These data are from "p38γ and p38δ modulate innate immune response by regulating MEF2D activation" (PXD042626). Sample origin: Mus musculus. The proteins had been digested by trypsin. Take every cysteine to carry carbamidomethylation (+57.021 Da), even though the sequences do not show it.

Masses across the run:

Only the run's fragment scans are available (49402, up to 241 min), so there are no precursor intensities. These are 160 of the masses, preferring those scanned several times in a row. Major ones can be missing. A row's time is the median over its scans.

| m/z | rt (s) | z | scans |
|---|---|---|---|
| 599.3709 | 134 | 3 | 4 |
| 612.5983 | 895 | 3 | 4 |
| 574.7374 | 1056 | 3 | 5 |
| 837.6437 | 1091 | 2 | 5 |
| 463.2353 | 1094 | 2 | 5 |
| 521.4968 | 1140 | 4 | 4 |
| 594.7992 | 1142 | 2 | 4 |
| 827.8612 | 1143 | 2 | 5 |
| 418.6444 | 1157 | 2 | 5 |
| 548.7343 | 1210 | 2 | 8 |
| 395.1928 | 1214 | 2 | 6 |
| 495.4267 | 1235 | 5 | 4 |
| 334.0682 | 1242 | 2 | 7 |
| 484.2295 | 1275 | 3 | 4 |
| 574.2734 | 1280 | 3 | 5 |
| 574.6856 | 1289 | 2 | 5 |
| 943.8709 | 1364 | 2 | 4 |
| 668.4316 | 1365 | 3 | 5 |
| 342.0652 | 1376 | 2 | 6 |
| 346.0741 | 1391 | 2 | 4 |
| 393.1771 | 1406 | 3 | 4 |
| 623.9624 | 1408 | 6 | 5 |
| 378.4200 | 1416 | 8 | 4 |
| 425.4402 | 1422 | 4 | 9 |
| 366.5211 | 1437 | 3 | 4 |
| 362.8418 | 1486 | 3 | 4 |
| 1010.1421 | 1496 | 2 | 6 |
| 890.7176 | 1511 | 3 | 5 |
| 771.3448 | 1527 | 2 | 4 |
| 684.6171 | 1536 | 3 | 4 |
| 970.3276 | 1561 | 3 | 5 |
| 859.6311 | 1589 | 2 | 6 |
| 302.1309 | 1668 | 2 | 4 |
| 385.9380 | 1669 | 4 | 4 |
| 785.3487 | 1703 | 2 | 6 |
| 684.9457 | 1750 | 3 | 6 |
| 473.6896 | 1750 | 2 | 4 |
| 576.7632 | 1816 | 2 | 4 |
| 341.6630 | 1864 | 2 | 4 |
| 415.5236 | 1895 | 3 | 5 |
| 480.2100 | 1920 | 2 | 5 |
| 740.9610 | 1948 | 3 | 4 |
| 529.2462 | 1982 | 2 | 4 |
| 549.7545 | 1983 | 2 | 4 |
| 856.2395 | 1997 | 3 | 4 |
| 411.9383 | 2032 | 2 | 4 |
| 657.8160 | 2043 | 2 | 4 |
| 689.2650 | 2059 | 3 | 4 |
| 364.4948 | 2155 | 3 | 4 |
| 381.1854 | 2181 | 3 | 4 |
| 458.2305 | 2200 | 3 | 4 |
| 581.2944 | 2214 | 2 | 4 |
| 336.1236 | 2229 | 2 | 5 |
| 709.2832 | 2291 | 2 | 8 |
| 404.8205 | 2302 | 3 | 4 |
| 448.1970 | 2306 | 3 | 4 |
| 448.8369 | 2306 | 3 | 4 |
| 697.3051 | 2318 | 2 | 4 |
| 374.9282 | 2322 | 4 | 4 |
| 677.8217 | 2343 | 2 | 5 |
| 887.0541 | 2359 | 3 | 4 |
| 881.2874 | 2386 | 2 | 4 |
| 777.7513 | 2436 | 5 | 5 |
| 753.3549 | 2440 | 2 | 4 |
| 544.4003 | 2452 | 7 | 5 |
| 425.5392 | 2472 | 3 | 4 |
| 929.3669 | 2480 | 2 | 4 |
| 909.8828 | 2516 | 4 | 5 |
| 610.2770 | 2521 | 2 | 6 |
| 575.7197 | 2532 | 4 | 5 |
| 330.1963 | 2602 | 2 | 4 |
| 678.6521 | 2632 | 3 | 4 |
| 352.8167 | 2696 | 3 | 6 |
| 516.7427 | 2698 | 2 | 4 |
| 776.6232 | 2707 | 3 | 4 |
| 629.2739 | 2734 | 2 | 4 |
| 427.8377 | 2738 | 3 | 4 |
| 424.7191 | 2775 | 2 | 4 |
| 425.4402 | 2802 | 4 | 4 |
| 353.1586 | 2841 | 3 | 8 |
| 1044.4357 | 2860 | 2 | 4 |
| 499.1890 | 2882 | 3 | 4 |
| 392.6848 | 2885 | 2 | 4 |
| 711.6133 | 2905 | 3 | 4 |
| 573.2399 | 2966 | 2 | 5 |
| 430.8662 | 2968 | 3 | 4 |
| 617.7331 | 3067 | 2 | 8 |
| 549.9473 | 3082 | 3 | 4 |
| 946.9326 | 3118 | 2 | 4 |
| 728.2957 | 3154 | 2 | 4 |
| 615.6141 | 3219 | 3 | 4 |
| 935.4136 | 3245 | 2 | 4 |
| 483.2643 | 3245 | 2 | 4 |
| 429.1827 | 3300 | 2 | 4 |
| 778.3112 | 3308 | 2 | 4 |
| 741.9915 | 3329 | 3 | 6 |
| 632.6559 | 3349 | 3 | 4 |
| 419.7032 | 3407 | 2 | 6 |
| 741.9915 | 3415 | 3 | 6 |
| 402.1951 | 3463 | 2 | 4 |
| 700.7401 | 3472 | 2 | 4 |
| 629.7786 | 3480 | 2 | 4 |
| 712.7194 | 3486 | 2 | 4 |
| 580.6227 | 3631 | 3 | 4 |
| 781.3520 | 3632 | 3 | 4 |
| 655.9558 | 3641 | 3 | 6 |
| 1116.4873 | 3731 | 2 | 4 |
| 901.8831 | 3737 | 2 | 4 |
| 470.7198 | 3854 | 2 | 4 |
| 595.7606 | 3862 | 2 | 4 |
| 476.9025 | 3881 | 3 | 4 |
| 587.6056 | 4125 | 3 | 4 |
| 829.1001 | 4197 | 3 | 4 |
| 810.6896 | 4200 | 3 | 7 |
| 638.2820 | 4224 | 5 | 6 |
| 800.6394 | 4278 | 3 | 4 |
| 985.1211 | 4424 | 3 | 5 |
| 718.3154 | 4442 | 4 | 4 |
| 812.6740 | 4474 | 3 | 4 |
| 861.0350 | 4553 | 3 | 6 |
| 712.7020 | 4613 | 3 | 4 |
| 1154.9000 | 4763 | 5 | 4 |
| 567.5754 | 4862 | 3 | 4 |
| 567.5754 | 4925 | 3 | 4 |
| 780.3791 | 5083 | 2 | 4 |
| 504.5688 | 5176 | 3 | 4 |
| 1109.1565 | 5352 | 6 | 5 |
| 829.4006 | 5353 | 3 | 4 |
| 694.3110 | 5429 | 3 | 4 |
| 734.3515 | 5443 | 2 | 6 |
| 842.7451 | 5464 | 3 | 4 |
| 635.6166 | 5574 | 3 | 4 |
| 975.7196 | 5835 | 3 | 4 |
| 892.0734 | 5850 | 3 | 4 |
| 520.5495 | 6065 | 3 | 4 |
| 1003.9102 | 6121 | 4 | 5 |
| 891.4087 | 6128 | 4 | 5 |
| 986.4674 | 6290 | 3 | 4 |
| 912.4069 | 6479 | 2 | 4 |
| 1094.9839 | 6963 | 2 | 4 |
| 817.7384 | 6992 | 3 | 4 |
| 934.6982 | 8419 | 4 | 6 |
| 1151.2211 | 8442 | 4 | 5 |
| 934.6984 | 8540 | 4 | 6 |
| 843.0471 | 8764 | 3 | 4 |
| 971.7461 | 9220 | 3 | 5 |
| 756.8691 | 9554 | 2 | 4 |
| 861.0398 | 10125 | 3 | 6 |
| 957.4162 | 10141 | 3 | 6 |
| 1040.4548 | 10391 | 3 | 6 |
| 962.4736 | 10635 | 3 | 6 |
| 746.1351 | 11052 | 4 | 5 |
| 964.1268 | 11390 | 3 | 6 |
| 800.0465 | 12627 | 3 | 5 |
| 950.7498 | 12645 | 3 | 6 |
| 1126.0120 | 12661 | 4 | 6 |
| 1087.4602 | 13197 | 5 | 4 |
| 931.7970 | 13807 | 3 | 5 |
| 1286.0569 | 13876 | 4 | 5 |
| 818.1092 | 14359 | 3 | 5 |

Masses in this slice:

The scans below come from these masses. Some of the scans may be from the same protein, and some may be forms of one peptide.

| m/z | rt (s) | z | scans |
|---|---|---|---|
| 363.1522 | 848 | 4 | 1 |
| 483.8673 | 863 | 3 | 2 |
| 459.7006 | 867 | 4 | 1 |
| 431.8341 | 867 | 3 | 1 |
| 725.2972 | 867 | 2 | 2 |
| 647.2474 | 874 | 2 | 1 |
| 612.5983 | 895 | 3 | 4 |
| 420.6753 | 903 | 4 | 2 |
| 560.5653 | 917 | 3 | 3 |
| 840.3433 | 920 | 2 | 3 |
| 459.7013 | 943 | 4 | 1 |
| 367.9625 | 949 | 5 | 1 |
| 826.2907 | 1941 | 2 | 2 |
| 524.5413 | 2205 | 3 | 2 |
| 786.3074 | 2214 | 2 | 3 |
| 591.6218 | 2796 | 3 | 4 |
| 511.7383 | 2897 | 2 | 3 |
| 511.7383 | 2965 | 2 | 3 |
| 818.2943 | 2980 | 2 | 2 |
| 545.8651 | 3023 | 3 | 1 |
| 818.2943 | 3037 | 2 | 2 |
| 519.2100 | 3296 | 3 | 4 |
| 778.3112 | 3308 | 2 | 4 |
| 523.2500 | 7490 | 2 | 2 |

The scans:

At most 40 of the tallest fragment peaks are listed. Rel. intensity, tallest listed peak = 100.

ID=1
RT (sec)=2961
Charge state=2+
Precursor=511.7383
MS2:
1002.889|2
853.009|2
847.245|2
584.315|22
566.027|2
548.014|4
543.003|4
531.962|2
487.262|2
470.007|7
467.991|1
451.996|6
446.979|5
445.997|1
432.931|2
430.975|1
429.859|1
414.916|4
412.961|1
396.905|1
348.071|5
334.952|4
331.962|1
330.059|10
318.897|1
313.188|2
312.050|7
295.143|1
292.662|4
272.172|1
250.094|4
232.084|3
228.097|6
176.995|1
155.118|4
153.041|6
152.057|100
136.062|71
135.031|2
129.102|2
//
Suggested sequence: TGS[+79.9663]LPSQPR, probability 70% or T[+79.9663]GSLPSQPR, probability 20%
From: AHNAK nucleoprotein 2 (Ahnak2, A0A7N9VR94)
Annotated peaks for the leading candidate:
b3-H3PO4	228.10
y2	272.17
y5 2+	292.66
y4	487.26
y5	584.32

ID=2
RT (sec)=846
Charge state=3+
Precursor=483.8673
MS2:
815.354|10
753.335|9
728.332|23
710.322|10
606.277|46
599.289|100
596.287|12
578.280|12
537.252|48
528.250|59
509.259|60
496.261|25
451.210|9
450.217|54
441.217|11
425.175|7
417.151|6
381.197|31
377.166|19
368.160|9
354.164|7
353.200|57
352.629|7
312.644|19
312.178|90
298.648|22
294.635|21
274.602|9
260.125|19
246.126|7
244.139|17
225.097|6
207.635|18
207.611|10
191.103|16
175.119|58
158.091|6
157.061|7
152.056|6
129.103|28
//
Suggested sequence: RSHS[+79.9663]SSEASEHR, probability 55% or RSHSS[+79.9663]SEASEHR, probability 20% or RSHSSS[+79.9663]EASEHR, probability 20%
From: AHNAK nucleoprotein 2 (Ahnak2, A0A7N9VR94)
Annotated peaks for the leading candidate:
y1-NH3	158.09
y1	175.12
b3 2+	191.10
internal-SH	225.10
b2	244.14
b4 2+	274.60
y2	312.18
b6-H3PO4 2+	312.64
b6-H2O 2+	352.63
a3	353.20
b7-H3PO4 2+	377.17
b3	381.20
b7-H2O 2+	417.15
internal-ASEH	425.18
y3	441.22
b4-H3PO4	450.22
p-H3PO4 3+	451.21
y4	528.25
b5-H3PO4	537.25
y5	599.29
y6-H2O	710.32
y6	728.33
b7-H3PO4	753.34
y7	815.35

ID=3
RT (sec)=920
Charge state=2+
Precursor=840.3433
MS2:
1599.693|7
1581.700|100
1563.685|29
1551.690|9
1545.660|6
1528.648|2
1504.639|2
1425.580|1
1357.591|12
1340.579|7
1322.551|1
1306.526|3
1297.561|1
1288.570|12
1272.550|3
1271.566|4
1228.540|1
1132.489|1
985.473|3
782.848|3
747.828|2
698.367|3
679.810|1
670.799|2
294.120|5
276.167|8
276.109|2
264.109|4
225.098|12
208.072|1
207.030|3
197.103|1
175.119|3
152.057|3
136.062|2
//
Suggested sequence: SHS[+79.9663]SSEASEHRETR, probability 95%
From: AHNAK nucleoprotein 2 (Ahnak2, A0A7N9VR94)
Annotated peaks:
y1	175.12
a2	197.10
b2	225.10
y2	276.17
b3-H3PO4	294.12
y5	698.37
y13-H3PO4 2+	747.83
y8	985.47
y11-NH3	1271.57
y11	1288.57
b12-H3PO4	1306.53
y12-H3PO4	1357.59

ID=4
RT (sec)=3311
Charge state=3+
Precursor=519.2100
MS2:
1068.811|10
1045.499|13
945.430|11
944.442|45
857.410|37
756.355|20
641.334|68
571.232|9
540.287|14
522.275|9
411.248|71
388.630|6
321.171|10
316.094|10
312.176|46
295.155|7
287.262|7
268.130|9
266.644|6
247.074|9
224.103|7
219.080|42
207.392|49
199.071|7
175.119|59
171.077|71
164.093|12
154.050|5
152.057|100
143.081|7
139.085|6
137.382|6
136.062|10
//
Suggested sequence: DMS[+79.9663]PTSTDTEVHR, probability 99%
From: AHNAK nucleoprotein 2 (Ahnak2, A0A7N9VR94)
Annotated peaks:
y1	175.12
a2	219.08
b2	247.07
y2	312.18
b3-H3PO4	316.09
y5 2+	321.17
y3	411.25
y4-H2O	522.28
y4	540.29
y5	641.33
y6	756.36
y7	857.41
y8	944.44

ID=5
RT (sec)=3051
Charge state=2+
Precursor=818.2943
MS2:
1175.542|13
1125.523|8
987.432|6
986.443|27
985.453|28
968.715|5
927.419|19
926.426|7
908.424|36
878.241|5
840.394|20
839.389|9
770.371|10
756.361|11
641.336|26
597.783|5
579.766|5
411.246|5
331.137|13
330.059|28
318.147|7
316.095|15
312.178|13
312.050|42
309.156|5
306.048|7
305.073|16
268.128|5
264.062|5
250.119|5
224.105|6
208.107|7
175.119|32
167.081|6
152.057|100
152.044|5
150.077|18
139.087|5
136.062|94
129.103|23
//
Compared with scan 4, the neutral mass is about 79.97 Da heavier. Shared peaks include that scan's y1, y2, y3, y5 and y6.
Suggested sequence: DMS[+79.9663]PTST[+79.9663]DTEVHR, probability 65% or DMS[+79.9663]PTS[+79.9663]TDTEVHR, probability 25%
From: AHNAK nucleoprotein 2 (Ahnak2, A0A7N9VR94)
Annotated peaks for the leading candidate:
y1	175.12
y2	312.18
b3-H3PO4	316.10
y3	411.25
y5	641.34
y6	756.36
y8-H3PO4	926.43

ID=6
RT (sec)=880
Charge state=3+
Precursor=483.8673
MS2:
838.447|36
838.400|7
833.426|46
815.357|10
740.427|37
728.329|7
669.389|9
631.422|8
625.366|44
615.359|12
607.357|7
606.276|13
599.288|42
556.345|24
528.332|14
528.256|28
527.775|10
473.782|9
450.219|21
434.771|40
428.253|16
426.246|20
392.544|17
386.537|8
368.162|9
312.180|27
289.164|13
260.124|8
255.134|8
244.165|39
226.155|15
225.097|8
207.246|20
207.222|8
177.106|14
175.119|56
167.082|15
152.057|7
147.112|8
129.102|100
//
Suggested sequence: RSHS[+79.9663]SSEASEHR, probability 35% or RS[+79.9663]HSSSEASEHR, probability 35% or RSHSS[+79.9663]SEASEHR, probability 20%
From: AHNAK nucleoprotein 2 (Ahnak2, A0A7N9VR94)
Annotated peaks for the leading candidate:
y1	175.12
y2	312.18
b4-H3PO4	450.22
y4	528.26
y5	599.29
y6	728.33
y7	815.36

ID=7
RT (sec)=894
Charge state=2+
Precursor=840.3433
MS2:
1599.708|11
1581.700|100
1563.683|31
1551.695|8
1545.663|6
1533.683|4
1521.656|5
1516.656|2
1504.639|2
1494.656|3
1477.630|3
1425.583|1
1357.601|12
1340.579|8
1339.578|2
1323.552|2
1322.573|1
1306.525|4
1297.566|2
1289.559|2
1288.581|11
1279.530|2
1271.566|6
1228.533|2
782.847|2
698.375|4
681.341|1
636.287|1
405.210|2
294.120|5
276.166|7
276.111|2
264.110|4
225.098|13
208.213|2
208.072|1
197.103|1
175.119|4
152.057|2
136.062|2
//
Same precursor as scan 3 and at about the same time. Recurring here: scan 3's b2, y1, y2, y5 and y11.
Suggested sequence: SHS[+79.9663]SSEASEHRETR, probability 98%
From: AHNAK nucleoprotein 2 (Ahnak2, A0A7N9VR94)
Annotated peaks:
y1	175.12
a2	197.10
b2	225.10
y2	276.17
b3-H3PO4	294.12
y3	405.21
y11-NH3 2+	636.29
y5-NH3	681.34
y5	698.38
y11-NH3	1271.57
y11	1288.58
y12-H3PO4	1357.60
y13-H3PO4	1494.66

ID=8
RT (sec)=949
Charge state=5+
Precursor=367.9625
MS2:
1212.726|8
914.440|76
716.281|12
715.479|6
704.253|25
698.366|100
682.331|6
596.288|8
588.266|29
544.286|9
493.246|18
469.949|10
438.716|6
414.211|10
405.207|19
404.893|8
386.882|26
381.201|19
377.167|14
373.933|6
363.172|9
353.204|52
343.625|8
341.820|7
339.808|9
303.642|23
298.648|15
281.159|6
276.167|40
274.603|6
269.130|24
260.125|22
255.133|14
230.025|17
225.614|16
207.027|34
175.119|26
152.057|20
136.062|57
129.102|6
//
Compared with scan 3, this peptide measures about 156.10 Da heavier. Shared peaks include scan 3's y1, y2 and y5. Moved by the same mass: scan 3's b2 to 381.20 (b3 here).
Suggested sequence: RSHS[+79.9663]SSEASEHRETR, probability 90% or RS[+79.9663]HSSSEASEHRETR, probability 10%
From: AHNAK nucleoprotein 2 (Ahnak2, A0A7N9VR94)
Annotated peaks for the leading candidate:
y1	175.12
b4-H3PO4 2+	225.61
b5-H3PO4 2+	269.13
b4 2+	274.60
y2	276.17
y4 2+	281.16
a3	353.20
b7-H3PO4 2+	377.17
b3	381.20
y3	405.21
y6 2+	414.21
y8 2+	493.25
y4-NH3	544.29
y5	698.37
b6-H2O	704.25
b12 2+	716.28
y7	914.44

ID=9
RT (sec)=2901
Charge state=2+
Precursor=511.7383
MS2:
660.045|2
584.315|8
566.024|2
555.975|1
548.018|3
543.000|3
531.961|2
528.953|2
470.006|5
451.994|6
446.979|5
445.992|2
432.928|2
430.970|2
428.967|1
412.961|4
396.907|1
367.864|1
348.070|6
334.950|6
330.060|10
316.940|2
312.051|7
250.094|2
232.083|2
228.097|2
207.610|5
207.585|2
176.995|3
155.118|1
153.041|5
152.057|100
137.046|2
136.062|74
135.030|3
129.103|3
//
Suggested sequence: TGS[+79.9663]LPSQPR, probability 70% or T[+79.9663]GSLPSQPR, probability 15%
From: AHNAK nucleoprotein 2 (Ahnak2, A0A7N9VR94)
Annotated peaks for the leading candidate:
b3-H3PO4	228.10
y5	584.32

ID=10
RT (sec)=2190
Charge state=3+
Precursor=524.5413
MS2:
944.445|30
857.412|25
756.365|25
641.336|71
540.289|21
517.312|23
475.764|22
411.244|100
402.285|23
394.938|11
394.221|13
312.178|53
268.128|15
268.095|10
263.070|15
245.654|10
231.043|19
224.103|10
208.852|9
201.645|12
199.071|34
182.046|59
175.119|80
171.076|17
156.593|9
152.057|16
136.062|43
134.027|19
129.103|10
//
Relative to scan 4, the neutral mass is about 15.99 Da heavier. Recurring here: scan 4's y1, y2, y3, y4, y5, y6, y7 and y8. Moved by the same mass: scan 4's b2 to 263.07.
Suggested sequence: DM[+15.9949]S[+79.9663]PTSTDTEVHR, probability 95%
From: AHNAK nucleoprotein 2 (Ahnak2, A0A7N9VR94)
Annotated peaks:
y2 2+	156.59
y1	175.12
b2-CH4SO	199.07
b2	263.07
y2	312.18
y3-NH3	394.22
y3	411.24
y4	540.29
y5	641.34
y6	756.37
y7	857.41
y8	944.45

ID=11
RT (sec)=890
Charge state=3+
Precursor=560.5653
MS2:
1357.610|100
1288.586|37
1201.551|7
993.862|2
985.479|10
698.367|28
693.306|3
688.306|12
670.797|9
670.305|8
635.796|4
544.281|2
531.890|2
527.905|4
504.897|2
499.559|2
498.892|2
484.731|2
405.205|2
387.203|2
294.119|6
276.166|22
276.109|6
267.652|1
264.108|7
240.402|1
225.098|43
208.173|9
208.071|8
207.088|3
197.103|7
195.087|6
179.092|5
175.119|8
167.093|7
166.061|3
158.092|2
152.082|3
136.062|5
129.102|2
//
The same neutral mass as scan 3, at another charge and at about the same time. A modification may sit on another residue here, which would move the fragments between the two sites. Shared peaks include that scan's b2, y1, y2, y5 and y8.
Suggested sequence: SHSS[+79.9663]SEASEHRETR, probability 75% or SHS[+79.9663]SSEASEHRETR, probability 20%
From: AHNAK nucleoprotein 2 (Ahnak2, A0A7N9VR94)
Annotated peaks for the leading candidate:
y1-NH3	158.09
y1	175.12
a2	197.10
b2-H2O	207.09
b2	225.10
y2	276.17
b3-H2O	294.12
y3-H2O	387.20
y3	405.21
y8-NH3 2+	484.73
p-H3PO4 3+	527.91
y4-NH3	544.28
y11-H3PO4 2+	635.80
y5	698.37
y8	985.48
y10	1201.55
y12-H3PO4	1357.61

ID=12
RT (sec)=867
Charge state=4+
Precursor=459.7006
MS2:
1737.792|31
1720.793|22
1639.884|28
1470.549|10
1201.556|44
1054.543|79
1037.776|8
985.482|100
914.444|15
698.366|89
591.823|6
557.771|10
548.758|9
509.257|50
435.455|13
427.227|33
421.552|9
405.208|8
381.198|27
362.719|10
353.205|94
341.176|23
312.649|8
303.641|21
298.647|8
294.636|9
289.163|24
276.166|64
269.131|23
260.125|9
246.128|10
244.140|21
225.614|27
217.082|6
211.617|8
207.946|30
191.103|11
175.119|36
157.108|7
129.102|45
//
Same neutral mass as scan 8, at another charge. Recurring here: that scan's b3, y1, y2, y3, y5 and y7.
Suggested sequence: RSHS[+79.9663]SSEASEHRETR, probability 90% or RSHSS[+79.9663]SEASEHRETR, probability 5%
From: AHNAK nucleoprotein 2 (Ahnak2, A0A7N9VR94)
Annotated peaks for the leading candidate:
y1-H2O	157.11
y1	175.12
b3 2+	191.10
internal-SE	217.08
b4-H3PO4 2+	225.61
b2	244.14
b5-H3PO4 2+	269.13
y2	276.17
b6-H3PO4 2+	312.65
y5-NH3 2+	341.18
a3	353.21
b3	381.20
y3	405.21
y9-H2O 2+	548.76
y9 2+	557.77
y5	698.37
y7	914.44
y8	985.48
y10	1201.56

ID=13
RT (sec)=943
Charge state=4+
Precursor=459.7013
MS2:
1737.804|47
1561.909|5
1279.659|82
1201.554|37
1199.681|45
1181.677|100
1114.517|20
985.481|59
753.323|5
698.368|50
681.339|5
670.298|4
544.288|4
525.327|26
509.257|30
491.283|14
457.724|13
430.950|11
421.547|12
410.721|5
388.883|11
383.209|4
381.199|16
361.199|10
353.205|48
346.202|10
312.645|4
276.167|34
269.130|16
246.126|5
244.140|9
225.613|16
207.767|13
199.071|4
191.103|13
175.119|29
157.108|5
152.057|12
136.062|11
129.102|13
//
The same neutral mass as scan 8, in a different charge state and at about the same time. Shared peaks include that scan's b3, y1, y2 and y5.
Suggested sequence: RSHS[+79.9663]SSEASEHRETR, probability 90% or RSHSS[+79.9663]SEASEHRETR, probability 10%
From: AHNAK nucleoprotein 2 (Ahnak2, A0A7N9VR94)
Annotated peaks for the leading candidate:
y1-H2O	157.11
y1	175.12
b3 2+	191.10
b4-H3PO4 2+	225.61
b2	244.14
b5-H3PO4 2+	269.13
y2	276.17
b6-H3PO4 2+	312.65
a3	353.21
b3	381.20
y7 2+	457.72
y4-NH3	544.29
y5-NH3	681.34
y5	698.37
b7-H3PO4	753.32
y8	985.48
y9	1114.52
y10	1201.55

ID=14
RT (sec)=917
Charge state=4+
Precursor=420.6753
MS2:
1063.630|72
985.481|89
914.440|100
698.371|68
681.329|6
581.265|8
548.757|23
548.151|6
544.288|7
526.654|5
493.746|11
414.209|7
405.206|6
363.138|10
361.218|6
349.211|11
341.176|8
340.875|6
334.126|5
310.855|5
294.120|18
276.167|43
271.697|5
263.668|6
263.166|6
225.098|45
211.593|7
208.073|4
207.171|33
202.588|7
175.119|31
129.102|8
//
Same neutral mass as scan 3, at another charge and at about the same time. Shared peaks include scan 3's b2, y1, y2, y5 and y8.
Suggested sequence: SHS[+79.9663]SSEASEHRETR, probability 65% or SHSS[+79.9663]SEASEHRETR, probability 15% or SHSSS[+79.9663]EASEHRETR, probability 10%
From: AHNAK nucleoprotein 2 (Ahnak2, A0A7N9VR94)
Annotated peaks for the leading candidate:
y1	175.12
b2	225.10
y2	276.17
b3-H3PO4	294.12
y5-NH3 2+	341.18
y3	405.21
y6 2+	414.21
y4-NH3	544.29
b5-H2O	548.15
y9-H2O 2+	548.76
y5	698.37
y7	914.44
y8	985.48

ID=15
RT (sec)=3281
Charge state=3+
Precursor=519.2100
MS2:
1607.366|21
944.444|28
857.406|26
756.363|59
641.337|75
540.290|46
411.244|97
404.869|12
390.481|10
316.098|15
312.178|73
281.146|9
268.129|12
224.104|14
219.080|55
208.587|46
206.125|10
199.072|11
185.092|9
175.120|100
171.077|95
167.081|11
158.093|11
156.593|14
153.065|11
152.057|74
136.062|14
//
Same precursor as scan 4. The peaks in common include scan 4's y1, y2, y3, y4, y5, y6, y7 and y8.
Suggested sequence: DMS[+79.9663]PTSTDTEVHR, probability 99%
From: AHNAK nucleoprotein 2 (Ahnak2, A0A7N9VR94)
Annotated peaks:
y2 2+	156.59
y1-NH3	158.09
y1	175.12
y3 2+	206.13
a2	219.08
y2	312.18
b3-H3PO4	316.10
y3	411.24
y4	540.29
y5	641.34
y6	756.36
y7	857.41
y8	944.44

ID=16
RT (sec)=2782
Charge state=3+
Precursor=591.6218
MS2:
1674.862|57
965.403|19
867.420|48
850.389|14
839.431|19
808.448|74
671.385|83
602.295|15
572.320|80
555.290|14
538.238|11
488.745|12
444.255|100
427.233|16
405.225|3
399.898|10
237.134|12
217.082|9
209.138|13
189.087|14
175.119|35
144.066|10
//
Suggested sequence: DTTQRS[+79.9663]PVHVQPTAR, probability 95% or DTT[+79.9663]QRSPVHVQPTAR, probability 5%
From: AHNAK nucleoprotein 2 (Ahnak2, A0A7N9VR94)
Annotated peaks for the leading candidate:
y1	175.12
a2	189.09
internal-VH-CO	209.14
b2	217.08
internal-VH	237.13
y4-NH3	427.23
y4	444.26
y5-NH3	555.29
y5	572.32
b5	602.30
y6	671.39
y7	808.45
b8-H3PO4	867.42
b8	965.40

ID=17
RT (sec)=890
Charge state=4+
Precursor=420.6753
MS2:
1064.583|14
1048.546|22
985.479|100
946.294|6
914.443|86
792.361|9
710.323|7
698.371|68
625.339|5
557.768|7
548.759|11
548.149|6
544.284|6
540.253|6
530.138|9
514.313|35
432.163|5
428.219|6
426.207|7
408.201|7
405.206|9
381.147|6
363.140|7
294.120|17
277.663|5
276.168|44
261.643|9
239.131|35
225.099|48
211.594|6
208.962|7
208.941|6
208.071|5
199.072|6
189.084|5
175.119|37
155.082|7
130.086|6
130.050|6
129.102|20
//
Same neutral mass as scan 3, at another charge and at about the same time. Recurring here: that scan's b2, y1, y2, y5 and y8.
Suggested sequence: SHS[+79.9663]SSEASEHRETR, probability 75% or SHSS[+79.9663]SEASEHRETR, probability 15% or SHSSS[+79.9663]EASEHRETR, probability 10%
From: AHNAK nucleoprotein 2 (Ahnak2, A0A7N9VR94)
Annotated peaks for the leading candidate:
y1	175.12
b2	225.10
y2	276.17
b3-H3PO4	294.12
b4-H3PO4	381.15
y3	405.21
y4-NH3	544.28
b5-H2O	548.15
y9-H2O 2+	548.76
y9 2+	557.77
y5	698.37
y7	914.44
y8	985.48

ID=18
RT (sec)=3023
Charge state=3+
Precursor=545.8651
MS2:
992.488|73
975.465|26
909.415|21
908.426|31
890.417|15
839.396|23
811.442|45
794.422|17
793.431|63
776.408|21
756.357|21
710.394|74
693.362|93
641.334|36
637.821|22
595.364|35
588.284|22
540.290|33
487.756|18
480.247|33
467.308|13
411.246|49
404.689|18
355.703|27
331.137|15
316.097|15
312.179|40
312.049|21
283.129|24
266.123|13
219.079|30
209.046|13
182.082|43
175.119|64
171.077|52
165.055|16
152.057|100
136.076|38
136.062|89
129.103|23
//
Suggested sequence: DMS[+79.9663]PT[+79.9663]STDTEVHR, probability 35% or DMS[+79.9663]PTS[+79.9663]TDTEVHR, probability 30% or DMS[+79.9663]PTST[+79.9663]DTEVHR, probability 30%
From: AHNAK nucleoprotein 2 (Ahnak2, A0A7N9VR94)
Annotated peaks for the leading candidate:
y1	175.12
a2	219.08
y2	312.18
b3-H3PO4	316.10
y3	411.25
y4	540.29
y5	641.33
y6	756.36
y7-H2O	839.40

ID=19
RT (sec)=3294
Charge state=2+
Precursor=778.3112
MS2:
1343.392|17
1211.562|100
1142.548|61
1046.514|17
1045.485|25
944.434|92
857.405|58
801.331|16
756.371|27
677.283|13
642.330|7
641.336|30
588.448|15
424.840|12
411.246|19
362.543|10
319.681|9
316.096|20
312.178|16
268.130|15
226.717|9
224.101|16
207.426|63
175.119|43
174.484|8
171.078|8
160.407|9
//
The same neutral mass as scan 4, in a different charge state and at about the same time. Recurring here: that scan's y1, y2, y3, y5, y6, y7 and y8.
Suggested sequence: DMS[+79.9663]PTSTDTEVHR, probability 99%
From: AHNAK nucleoprotein 2 (Ahnak2, A0A7N9VR94)
Annotated peaks:
y1	175.12
y2	312.18
b3-H3PO4	316.10
y3	411.25
y5	641.34
y6	756.37
y7	857.41
y8	944.43
y9	1045.49
y10	1142.55
y11-H3PO4	1211.56

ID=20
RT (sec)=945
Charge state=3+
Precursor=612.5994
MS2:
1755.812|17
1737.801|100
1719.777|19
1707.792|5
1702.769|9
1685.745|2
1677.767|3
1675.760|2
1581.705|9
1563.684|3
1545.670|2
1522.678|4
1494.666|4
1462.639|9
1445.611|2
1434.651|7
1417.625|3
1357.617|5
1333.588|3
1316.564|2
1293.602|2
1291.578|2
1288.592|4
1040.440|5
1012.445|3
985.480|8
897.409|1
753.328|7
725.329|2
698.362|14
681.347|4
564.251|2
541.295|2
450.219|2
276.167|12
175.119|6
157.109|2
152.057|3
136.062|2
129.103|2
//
Same neutral mass as scan 8, at another charge and at about the same time. Recurring here: scan 8's y1, y2 and y5.
Suggested sequence: RSHS[+79.9663]SSEASEHRETR, probability 65% or RS[+79.9663]HSSSEASEHRETR, probability 30%
From: AHNAK nucleoprotein 2 (Ahnak2, A0A7N9VR94)
Annotated peaks for the leading candidate:
y1-H2O	157.11
y1	175.12
y2	276.17
b4-H3PO4	450.22
y5-NH3	681.35
y5	698.36
b7-H3PO4	753.33
y7-NH3	897.41
y8	985.48
b10-H3PO4	1040.44
y11	1288.59
b12-H3PO4	1333.59
y12-H3PO4	1357.62
b13-H3PO4	1462.64
y13-H3PO4	1494.67
b14-H3PO4	1563.68
y14-H3PO4	1581.71

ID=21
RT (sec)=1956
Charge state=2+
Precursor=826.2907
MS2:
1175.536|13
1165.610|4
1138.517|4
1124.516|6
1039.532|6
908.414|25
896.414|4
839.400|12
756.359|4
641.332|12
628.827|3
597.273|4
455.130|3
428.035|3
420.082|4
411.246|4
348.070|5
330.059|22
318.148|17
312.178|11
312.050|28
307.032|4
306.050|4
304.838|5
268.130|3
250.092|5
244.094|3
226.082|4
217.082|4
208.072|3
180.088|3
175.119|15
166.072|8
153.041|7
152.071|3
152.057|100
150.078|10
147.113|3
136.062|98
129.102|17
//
Relative to scan 10, the neutral mass is about 79.96 Da heavier. The peaks in common include scan 10's y1, y2, y3, y5 and y6.
Suggested sequence: DM[+15.9949]S[+79.9663]PTST[+79.9663]DTEVHR, probability 70% or DM[+15.9949]S[+79.9663]PTS[+79.9663]TDTEVHR, probability 15% or other, probability 15%
From: AHNAK nucleoprotein 2 (Ahnak2, A0A7N9VR94)
Annotated peaks for the leading candidate:
y1	175.12
y2	312.18
y3	411.25
y5	641.33
y6	756.36
y7-H3PO4	839.40
y10-H3PO4	1124.52

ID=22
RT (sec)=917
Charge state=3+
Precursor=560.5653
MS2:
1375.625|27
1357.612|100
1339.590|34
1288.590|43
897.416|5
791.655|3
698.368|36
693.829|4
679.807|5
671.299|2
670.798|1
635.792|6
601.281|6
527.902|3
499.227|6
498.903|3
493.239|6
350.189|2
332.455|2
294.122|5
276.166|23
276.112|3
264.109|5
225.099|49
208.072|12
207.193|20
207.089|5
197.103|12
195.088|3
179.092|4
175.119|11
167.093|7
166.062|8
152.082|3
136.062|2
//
The same neutral mass as scan 3, in a different charge state and at about the same time. A modification may sit on another residue here, which would move the fragments between the two sites. The peaks in common include scan 3's b2, y1, y2 and y5.
Suggested sequence: SHSS[+79.9663]SEASEHRETR, probability 85% or SHS[+79.9663]SSEASEHRETR, probability 10%
From: AHNAK nucleoprotein 2 (Ahnak2, A0A7N9VR94)
Annotated peaks for the leading candidate:
y1	175.12
a2	197.10
b2-H2O	207.09
b2	225.10
y2	276.17
b3-H2O	294.12
y8 2+	493.24
p-H3PO4 3+	527.90
y10 2+	601.28
y11-H3PO4 2+	635.79
y5	698.37
y7-NH3	897.42
y12-H3PO4	1357.61

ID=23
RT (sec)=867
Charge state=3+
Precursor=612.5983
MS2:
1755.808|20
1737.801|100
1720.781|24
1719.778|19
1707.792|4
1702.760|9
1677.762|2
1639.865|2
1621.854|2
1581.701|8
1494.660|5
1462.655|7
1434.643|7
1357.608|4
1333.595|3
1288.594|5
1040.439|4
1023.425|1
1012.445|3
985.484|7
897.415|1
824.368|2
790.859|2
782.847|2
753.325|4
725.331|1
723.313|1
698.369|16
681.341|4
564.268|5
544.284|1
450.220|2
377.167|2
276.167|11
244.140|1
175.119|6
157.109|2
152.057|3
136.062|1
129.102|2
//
Same neutral mass as scan 12, in a different charge state and at about the same time. Shared peaks include that scan's b2, y1, y2, y5 and y8.
Suggested sequence: RSHS[+79.9663]SSEASEHRETR, probability 85% or RSHSS[+79.9663]SEASEHRETR, probability 5%
From: AHNAK nucleoprotein 2 (Ahnak2, A0A7N9VR94)
Annotated peaks for the leading candidate:
y1-H2O	157.11
y1	175.12
b2	244.14
y2	276.17
b7-H3PO4 2+	377.17
b4-H3PO4	450.22
y4-NH3	544.28
y5-NH3	681.34
y5	698.37
b7-H3PO4	753.33
b8-H3PO4	824.37
y7-NH3	897.42
y8	985.48
b10-H3PO4	1040.44
y11	1288.59
b12-H3PO4	1333.60
y12-H3PO4	1357.61
b13-H3PO4	1462.66
y13-H3PO4	1494.66
y14-H3PO4	1581.70

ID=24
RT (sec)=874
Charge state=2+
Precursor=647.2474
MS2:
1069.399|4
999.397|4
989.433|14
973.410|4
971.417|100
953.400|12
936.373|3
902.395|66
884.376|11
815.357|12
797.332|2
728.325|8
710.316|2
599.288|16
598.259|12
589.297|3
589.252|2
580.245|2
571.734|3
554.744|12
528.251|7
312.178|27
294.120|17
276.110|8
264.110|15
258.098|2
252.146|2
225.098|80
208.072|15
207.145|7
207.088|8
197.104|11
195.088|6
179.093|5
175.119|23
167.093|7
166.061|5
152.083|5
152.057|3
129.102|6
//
Against scan 3, this peptide measures about 386.19 Da lighter. Shared peaks include scan 3's b2 and y1. Shifted by that mass: scan 3's y5 to 312.18 (y2 here), y8 to 599.29 (y5 here), y11 to 902.40 (y8 here).
Suggested sequence: SHS[+79.9663]SSEASEHR, probability 98%
From: AHNAK nucleoprotein 2 (Ahnak2, A0A7N9VR94)
Annotated peaks:
y1	175.12
a2	197.10
b2-H2O	207.09
b2	225.10
b3-H3PO4	294.12
y2	312.18
y4	528.25
y10-H3PO4 2+	554.74
p-H3PO4 2+	598.26
y5	599.29
y6-H2O	710.32
y6	728.33
y7	815.36
y8-H2O	884.38
y8	902.40
y9-H3PO4	971.42
y9	1069.40

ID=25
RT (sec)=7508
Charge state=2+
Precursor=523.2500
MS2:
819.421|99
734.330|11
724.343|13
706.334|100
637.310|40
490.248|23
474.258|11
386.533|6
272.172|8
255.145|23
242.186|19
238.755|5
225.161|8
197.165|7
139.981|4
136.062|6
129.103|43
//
Suggested sequence: KLS[+79.9663]FSMPR, probability 99%
From: AHNAK nucleoprotein 2 (Ahnak2, A0A7N9VR94)
Annotated peaks:
b2-NH3	225.16
b2	242.19
y2-NH3	255.15
y2	272.17
p-H3PO4 2+	474.26
y4	490.25
y5	637.31
y6-H3PO4	706.33
y7-H3PO4	819.42

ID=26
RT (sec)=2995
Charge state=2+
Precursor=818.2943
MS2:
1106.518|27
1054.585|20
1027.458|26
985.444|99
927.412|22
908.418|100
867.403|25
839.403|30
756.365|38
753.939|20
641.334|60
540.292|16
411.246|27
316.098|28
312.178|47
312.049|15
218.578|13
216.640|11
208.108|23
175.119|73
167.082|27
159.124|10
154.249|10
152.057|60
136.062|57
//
Against scan 4, the neutral mass is about 79.97 Da heavier. Shared peaks include that scan's y1, y2, y3, y4, y5 and y6.
Suggested sequence: DMS[+79.9663]PTST[+79.9663]DTEVHR, probability 65% or DMSPTS[+79.9663]T[+79.9663]DTEVHR, probability 10% or DMS[+79.9663]PTS[+79.9663]TDTEVHR, probability 10% or DMS[+79.9663]PT[+79.9663]STDTEVHR, probability 10%
From: AHNAK nucleoprotein 2 (Ahnak2, A0A7N9VR94)
Annotated peaks for the leading candidate:
y1	175.12
y2	312.18
b3-H3PO4	316.10
y3	411.25
y4	540.29
y5	641.33
y6	756.37
y7-H3PO4	839.40

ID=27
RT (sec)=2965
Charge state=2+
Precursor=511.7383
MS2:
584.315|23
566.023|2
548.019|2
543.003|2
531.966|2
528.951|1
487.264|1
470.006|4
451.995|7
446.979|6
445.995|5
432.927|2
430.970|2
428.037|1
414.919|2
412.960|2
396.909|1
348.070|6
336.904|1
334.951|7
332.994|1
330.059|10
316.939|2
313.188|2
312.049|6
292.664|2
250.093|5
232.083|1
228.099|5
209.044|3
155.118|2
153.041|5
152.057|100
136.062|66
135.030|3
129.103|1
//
Suggested sequence: TGS[+79.9663]LPSQPR, probability 65% or T[+79.9663]GSLPSQPR, probability 20%
From: AHNAK nucleoprotein 2 (Ahnak2, A0A7N9VR94)
Annotated peaks for the leading candidate:
b3-H3PO4	228.10
y5 2+	292.66
y4	487.26
y5	584.32

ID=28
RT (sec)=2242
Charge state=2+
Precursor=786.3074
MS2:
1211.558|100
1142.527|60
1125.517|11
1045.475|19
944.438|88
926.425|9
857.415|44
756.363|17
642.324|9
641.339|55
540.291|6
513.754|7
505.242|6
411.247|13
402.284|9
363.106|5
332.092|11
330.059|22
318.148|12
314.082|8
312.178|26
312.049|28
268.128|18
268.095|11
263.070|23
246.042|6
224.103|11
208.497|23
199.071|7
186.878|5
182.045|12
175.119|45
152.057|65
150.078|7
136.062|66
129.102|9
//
The same neutral mass as scan 10, at another charge. Recurring here: that scan's y1, y2, y3, y4, y5, y6, y7 and y8.
Suggested sequence: DM[+15.9949]S[+79.9663]PTSTDTEVHR, probability 99%
From: AHNAK nucleoprotein 2 (Ahnak2, A0A7N9VR94)
Annotated peaks:
y1	175.12
b2-CH4SO	199.07
b2	263.07
y2	312.18
b3-H3PO4	332.09
y3	411.25
y4	540.29
y5	641.34
y6	756.36
y7	857.42
y8-H2O	926.43
y8	944.44
y9	1045.48
y10-NH3	1125.52
y10	1142.53
y11-H3PO4	1211.56

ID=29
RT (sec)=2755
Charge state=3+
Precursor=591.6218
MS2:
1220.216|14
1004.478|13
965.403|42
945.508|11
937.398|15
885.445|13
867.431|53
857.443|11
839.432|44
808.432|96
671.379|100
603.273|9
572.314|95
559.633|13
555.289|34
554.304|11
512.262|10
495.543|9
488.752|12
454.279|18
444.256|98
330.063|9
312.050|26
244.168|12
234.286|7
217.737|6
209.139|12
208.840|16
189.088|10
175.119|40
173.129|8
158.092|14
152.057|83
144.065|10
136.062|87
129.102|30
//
The same precursor as scan 16 and at about the same time. Shared peaks include scan 16's b8, y1, y4, y5, y6 and y7.
Suggested sequence: DTTQRS[+79.9663]PVHVQPTAR, probability 55% or DT[+79.9663]TQRSPVHVQPTAR, probability 25% or DTT[+79.9663]QRSPVHVQPTAR, probability 10%
From: AHNAK nucleoprotein 2 (Ahnak2, A0A7N9VR94)
Annotated peaks for the leading candidate:
y1-NH3	158.09
y1	175.12
a2	189.09
y4	444.26
y5-H2O	554.30
y5-NH3	555.29
y5	572.31
y6	671.38
y7	808.43
b8-H3PO4	867.43
b8	965.40
b9-H3PO4	1004.48

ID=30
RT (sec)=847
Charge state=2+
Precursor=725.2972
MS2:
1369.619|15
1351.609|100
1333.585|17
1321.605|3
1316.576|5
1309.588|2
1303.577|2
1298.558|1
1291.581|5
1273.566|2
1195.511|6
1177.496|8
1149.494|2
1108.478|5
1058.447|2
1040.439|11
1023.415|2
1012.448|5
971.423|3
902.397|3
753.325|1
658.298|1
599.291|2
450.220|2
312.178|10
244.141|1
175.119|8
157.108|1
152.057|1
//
Compared with scan 24, this peptide measures about 156.10 Da heavier. Recurring here: scan 24's y1, y2, y5 and y8.
Suggested sequence: RSHS[+79.9663]SSEASEHR, probability 95%
From: AHNAK nucleoprotein 2 (Ahnak2, A0A7N9VR94)
Annotated peaks:
y1-H2O	157.11
y1	175.12
b2	244.14
y2	312.18
b4-H3PO4	450.22
y5	599.29
b7-H3PO4	753.33
y8	902.40
y9-H3PO4	971.42
b10-H3PO4	1040.44
y10-H3PO4	1108.48
b11-H3PO4	1177.50
y11-H3PO4	1195.51

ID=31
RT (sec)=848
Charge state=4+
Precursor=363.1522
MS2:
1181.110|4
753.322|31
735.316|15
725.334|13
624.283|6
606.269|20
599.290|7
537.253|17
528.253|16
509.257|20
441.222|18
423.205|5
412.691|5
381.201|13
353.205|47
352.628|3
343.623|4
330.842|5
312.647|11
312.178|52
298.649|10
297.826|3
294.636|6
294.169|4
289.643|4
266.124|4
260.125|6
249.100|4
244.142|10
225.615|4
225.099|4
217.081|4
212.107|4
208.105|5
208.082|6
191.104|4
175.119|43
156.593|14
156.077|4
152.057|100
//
The same neutral mass as scan 30, at another charge and at about the same time. Shared peaks include scan 30's b2, y1, y2 and y5.
Suggested sequence: RSHS[+79.9663]SSEASEHR, probability 80% or RSHSSS[+79.9663]EASEHR, probability 10% or RSHSS[+79.9663]SEASEHR, probability 5%
From: AHNAK nucleoprotein 2 (Ahnak2, A0A7N9VR94)
Annotated peaks for the leading candidate:
y2 2+	156.59
y1	175.12
b3 2+	191.10
y3-H2O 2+	212.11
internal-SE	217.08
internal-SH	225.10
b4-H3PO4 2+	225.62
b2	244.14
y2-H2O	294.17
y2	312.18
b6-H3PO4 2+	312.65
b6-H2O 2+	352.63
a3	353.21
b3	381.20
b8-H3PO4 2+	412.69
y3	441.22
y4	528.25
b5-H3PO4	537.25
y5	599.29
b6-H3PO4	624.28
b7-H3PO4	753.32

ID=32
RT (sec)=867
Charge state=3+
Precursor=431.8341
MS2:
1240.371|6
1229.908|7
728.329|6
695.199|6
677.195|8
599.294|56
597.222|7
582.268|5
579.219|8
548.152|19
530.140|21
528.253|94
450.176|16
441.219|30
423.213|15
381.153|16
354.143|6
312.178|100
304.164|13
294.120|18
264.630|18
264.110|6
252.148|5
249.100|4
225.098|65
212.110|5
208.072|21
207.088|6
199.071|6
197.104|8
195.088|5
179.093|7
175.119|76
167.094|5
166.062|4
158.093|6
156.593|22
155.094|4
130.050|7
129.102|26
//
The same neutral mass as scan 24, in a different charge state and at about the same time. The peaks in common include that scan's b2, y1, y2, y4, y5 and y6.
Suggested sequence: SHS[+79.9663]SSEASEHR, probability 75% or SHSS[+79.9663]SEASEHR, probability 20% or SHSSS[+79.9663]EASEHR, probability 5%
From: AHNAK nucleoprotein 2 (Ahnak2, A0A7N9VR94)
Annotated peaks for the leading candidate:
y2 2+	156.59
y1-NH3	158.09
y1	175.12
a2	197.10
b2-H2O	207.09
y3-H2O 2+	212.11
b2	225.10
y4 2+	264.63
b3-H3PO4	294.12
y2	312.18
internal-SEH	354.14
b4-H3PO4	381.15
y3-H2O	423.21
y3	441.22
y4	528.25
b5-H2O	548.15
y5-NH3	582.27
b6-H3PO4	597.22
y5	599.29
b6-H2O	677.20
b6	695.20
y6	728.33

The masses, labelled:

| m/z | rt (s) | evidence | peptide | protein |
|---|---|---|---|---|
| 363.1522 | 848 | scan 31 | RSHS[+79.9663]SSEASEHR (site uncertain) | Ahnak2 |
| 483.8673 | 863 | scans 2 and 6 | RSHS[+79.9663]SSEASEHR (site uncertain) | Ahnak2 |
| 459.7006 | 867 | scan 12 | RSHS[+79.9663]SSEASEHRETR (site uncertain) | Ahnak2 |
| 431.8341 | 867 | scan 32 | SHS[+79.9663]SSEASEHR (site uncertain) | Ahnak2 |
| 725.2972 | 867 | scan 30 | RSHS[+79.9663]SSEASEHR | Ahnak2 |
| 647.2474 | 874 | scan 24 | SHS[+79.9663]SSEASEHR | Ahnak2 |
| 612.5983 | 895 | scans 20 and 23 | RSHS[+79.9663]SSEASEHRETR (site uncertain) | Ahnak2 |
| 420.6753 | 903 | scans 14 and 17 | SHS[+79.9663]SSEASEHRETR (site uncertain) | Ahnak2 |
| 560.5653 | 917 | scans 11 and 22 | SHSS[+79.9663]SEASEHRETR (site uncertain) | Ahnak2 |
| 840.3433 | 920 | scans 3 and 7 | SHS[+79.9663]SSEASEHRETR | Ahnak2 |
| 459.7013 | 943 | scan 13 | RSHS[+79.9663]SSEASEHRETR (site uncertain) | Ahnak2 |
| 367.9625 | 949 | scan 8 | RSHS[+79.9663]SSEASEHRETR (site uncertain) | Ahnak2 |
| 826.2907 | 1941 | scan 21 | DM[+15.9949]S[+79.9663]PTST[+79.9663]DTEVHR (site uncertain) | Ahnak2 |
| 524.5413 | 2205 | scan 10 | DM[+15.9949]S[+79.9663]PTSTDTEVHR | Ahnak2 |
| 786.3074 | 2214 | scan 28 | DM[+15.9949]S[+79.9663]PTSTDTEVHR | Ahnak2 |
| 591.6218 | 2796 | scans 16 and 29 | DTTQRS[+79.9663]PVHVQPTAR (site uncertain) | Ahnak2 |
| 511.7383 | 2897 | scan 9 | TGS[+79.9663]LPSQPR (site uncertain) | Ahnak2 |
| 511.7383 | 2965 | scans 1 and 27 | TGS[+79.9663]LPSQPR (site uncertain) | Ahnak2 |
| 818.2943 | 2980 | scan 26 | DMS[+79.9663]PTST[+79.9663]DTEVHR (site uncertain) | Ahnak2 |
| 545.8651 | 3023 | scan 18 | DMS[+79.9663]PT[+79.9663]STDTEVHR (site uncertain) | Ahnak2 |
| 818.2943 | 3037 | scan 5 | DMS[+79.9663]PTST[+79.9663]DTEVHR (site uncertain) | Ahnak2 |
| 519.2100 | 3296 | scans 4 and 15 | DMS[+79.9663]PTSTDTEVHR | Ahnak2 |
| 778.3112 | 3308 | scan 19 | DMS[+79.9663]PTSTDTEVHR | Ahnak2 |
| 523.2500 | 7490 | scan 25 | KLS[+79.9663]FSMPR | Ahnak2 |

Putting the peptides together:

- Scans 1, 2, 3, 4, 5, 6, 7, 8, 9, 10, 11, 12, 13, 14, 15, 16, 17, 18, 19, 20, 21, 22, 23, 24, 25, 26, 27, 28, 29, 30, 31 and 32: 8 peptides of AHNAK nucleoprotein 2 (Ahnak2, A0A7N9VR94). These scans cover residues 269-296, 2764-2771, 3075-3083 and 3378-3392 of its 3501 residues.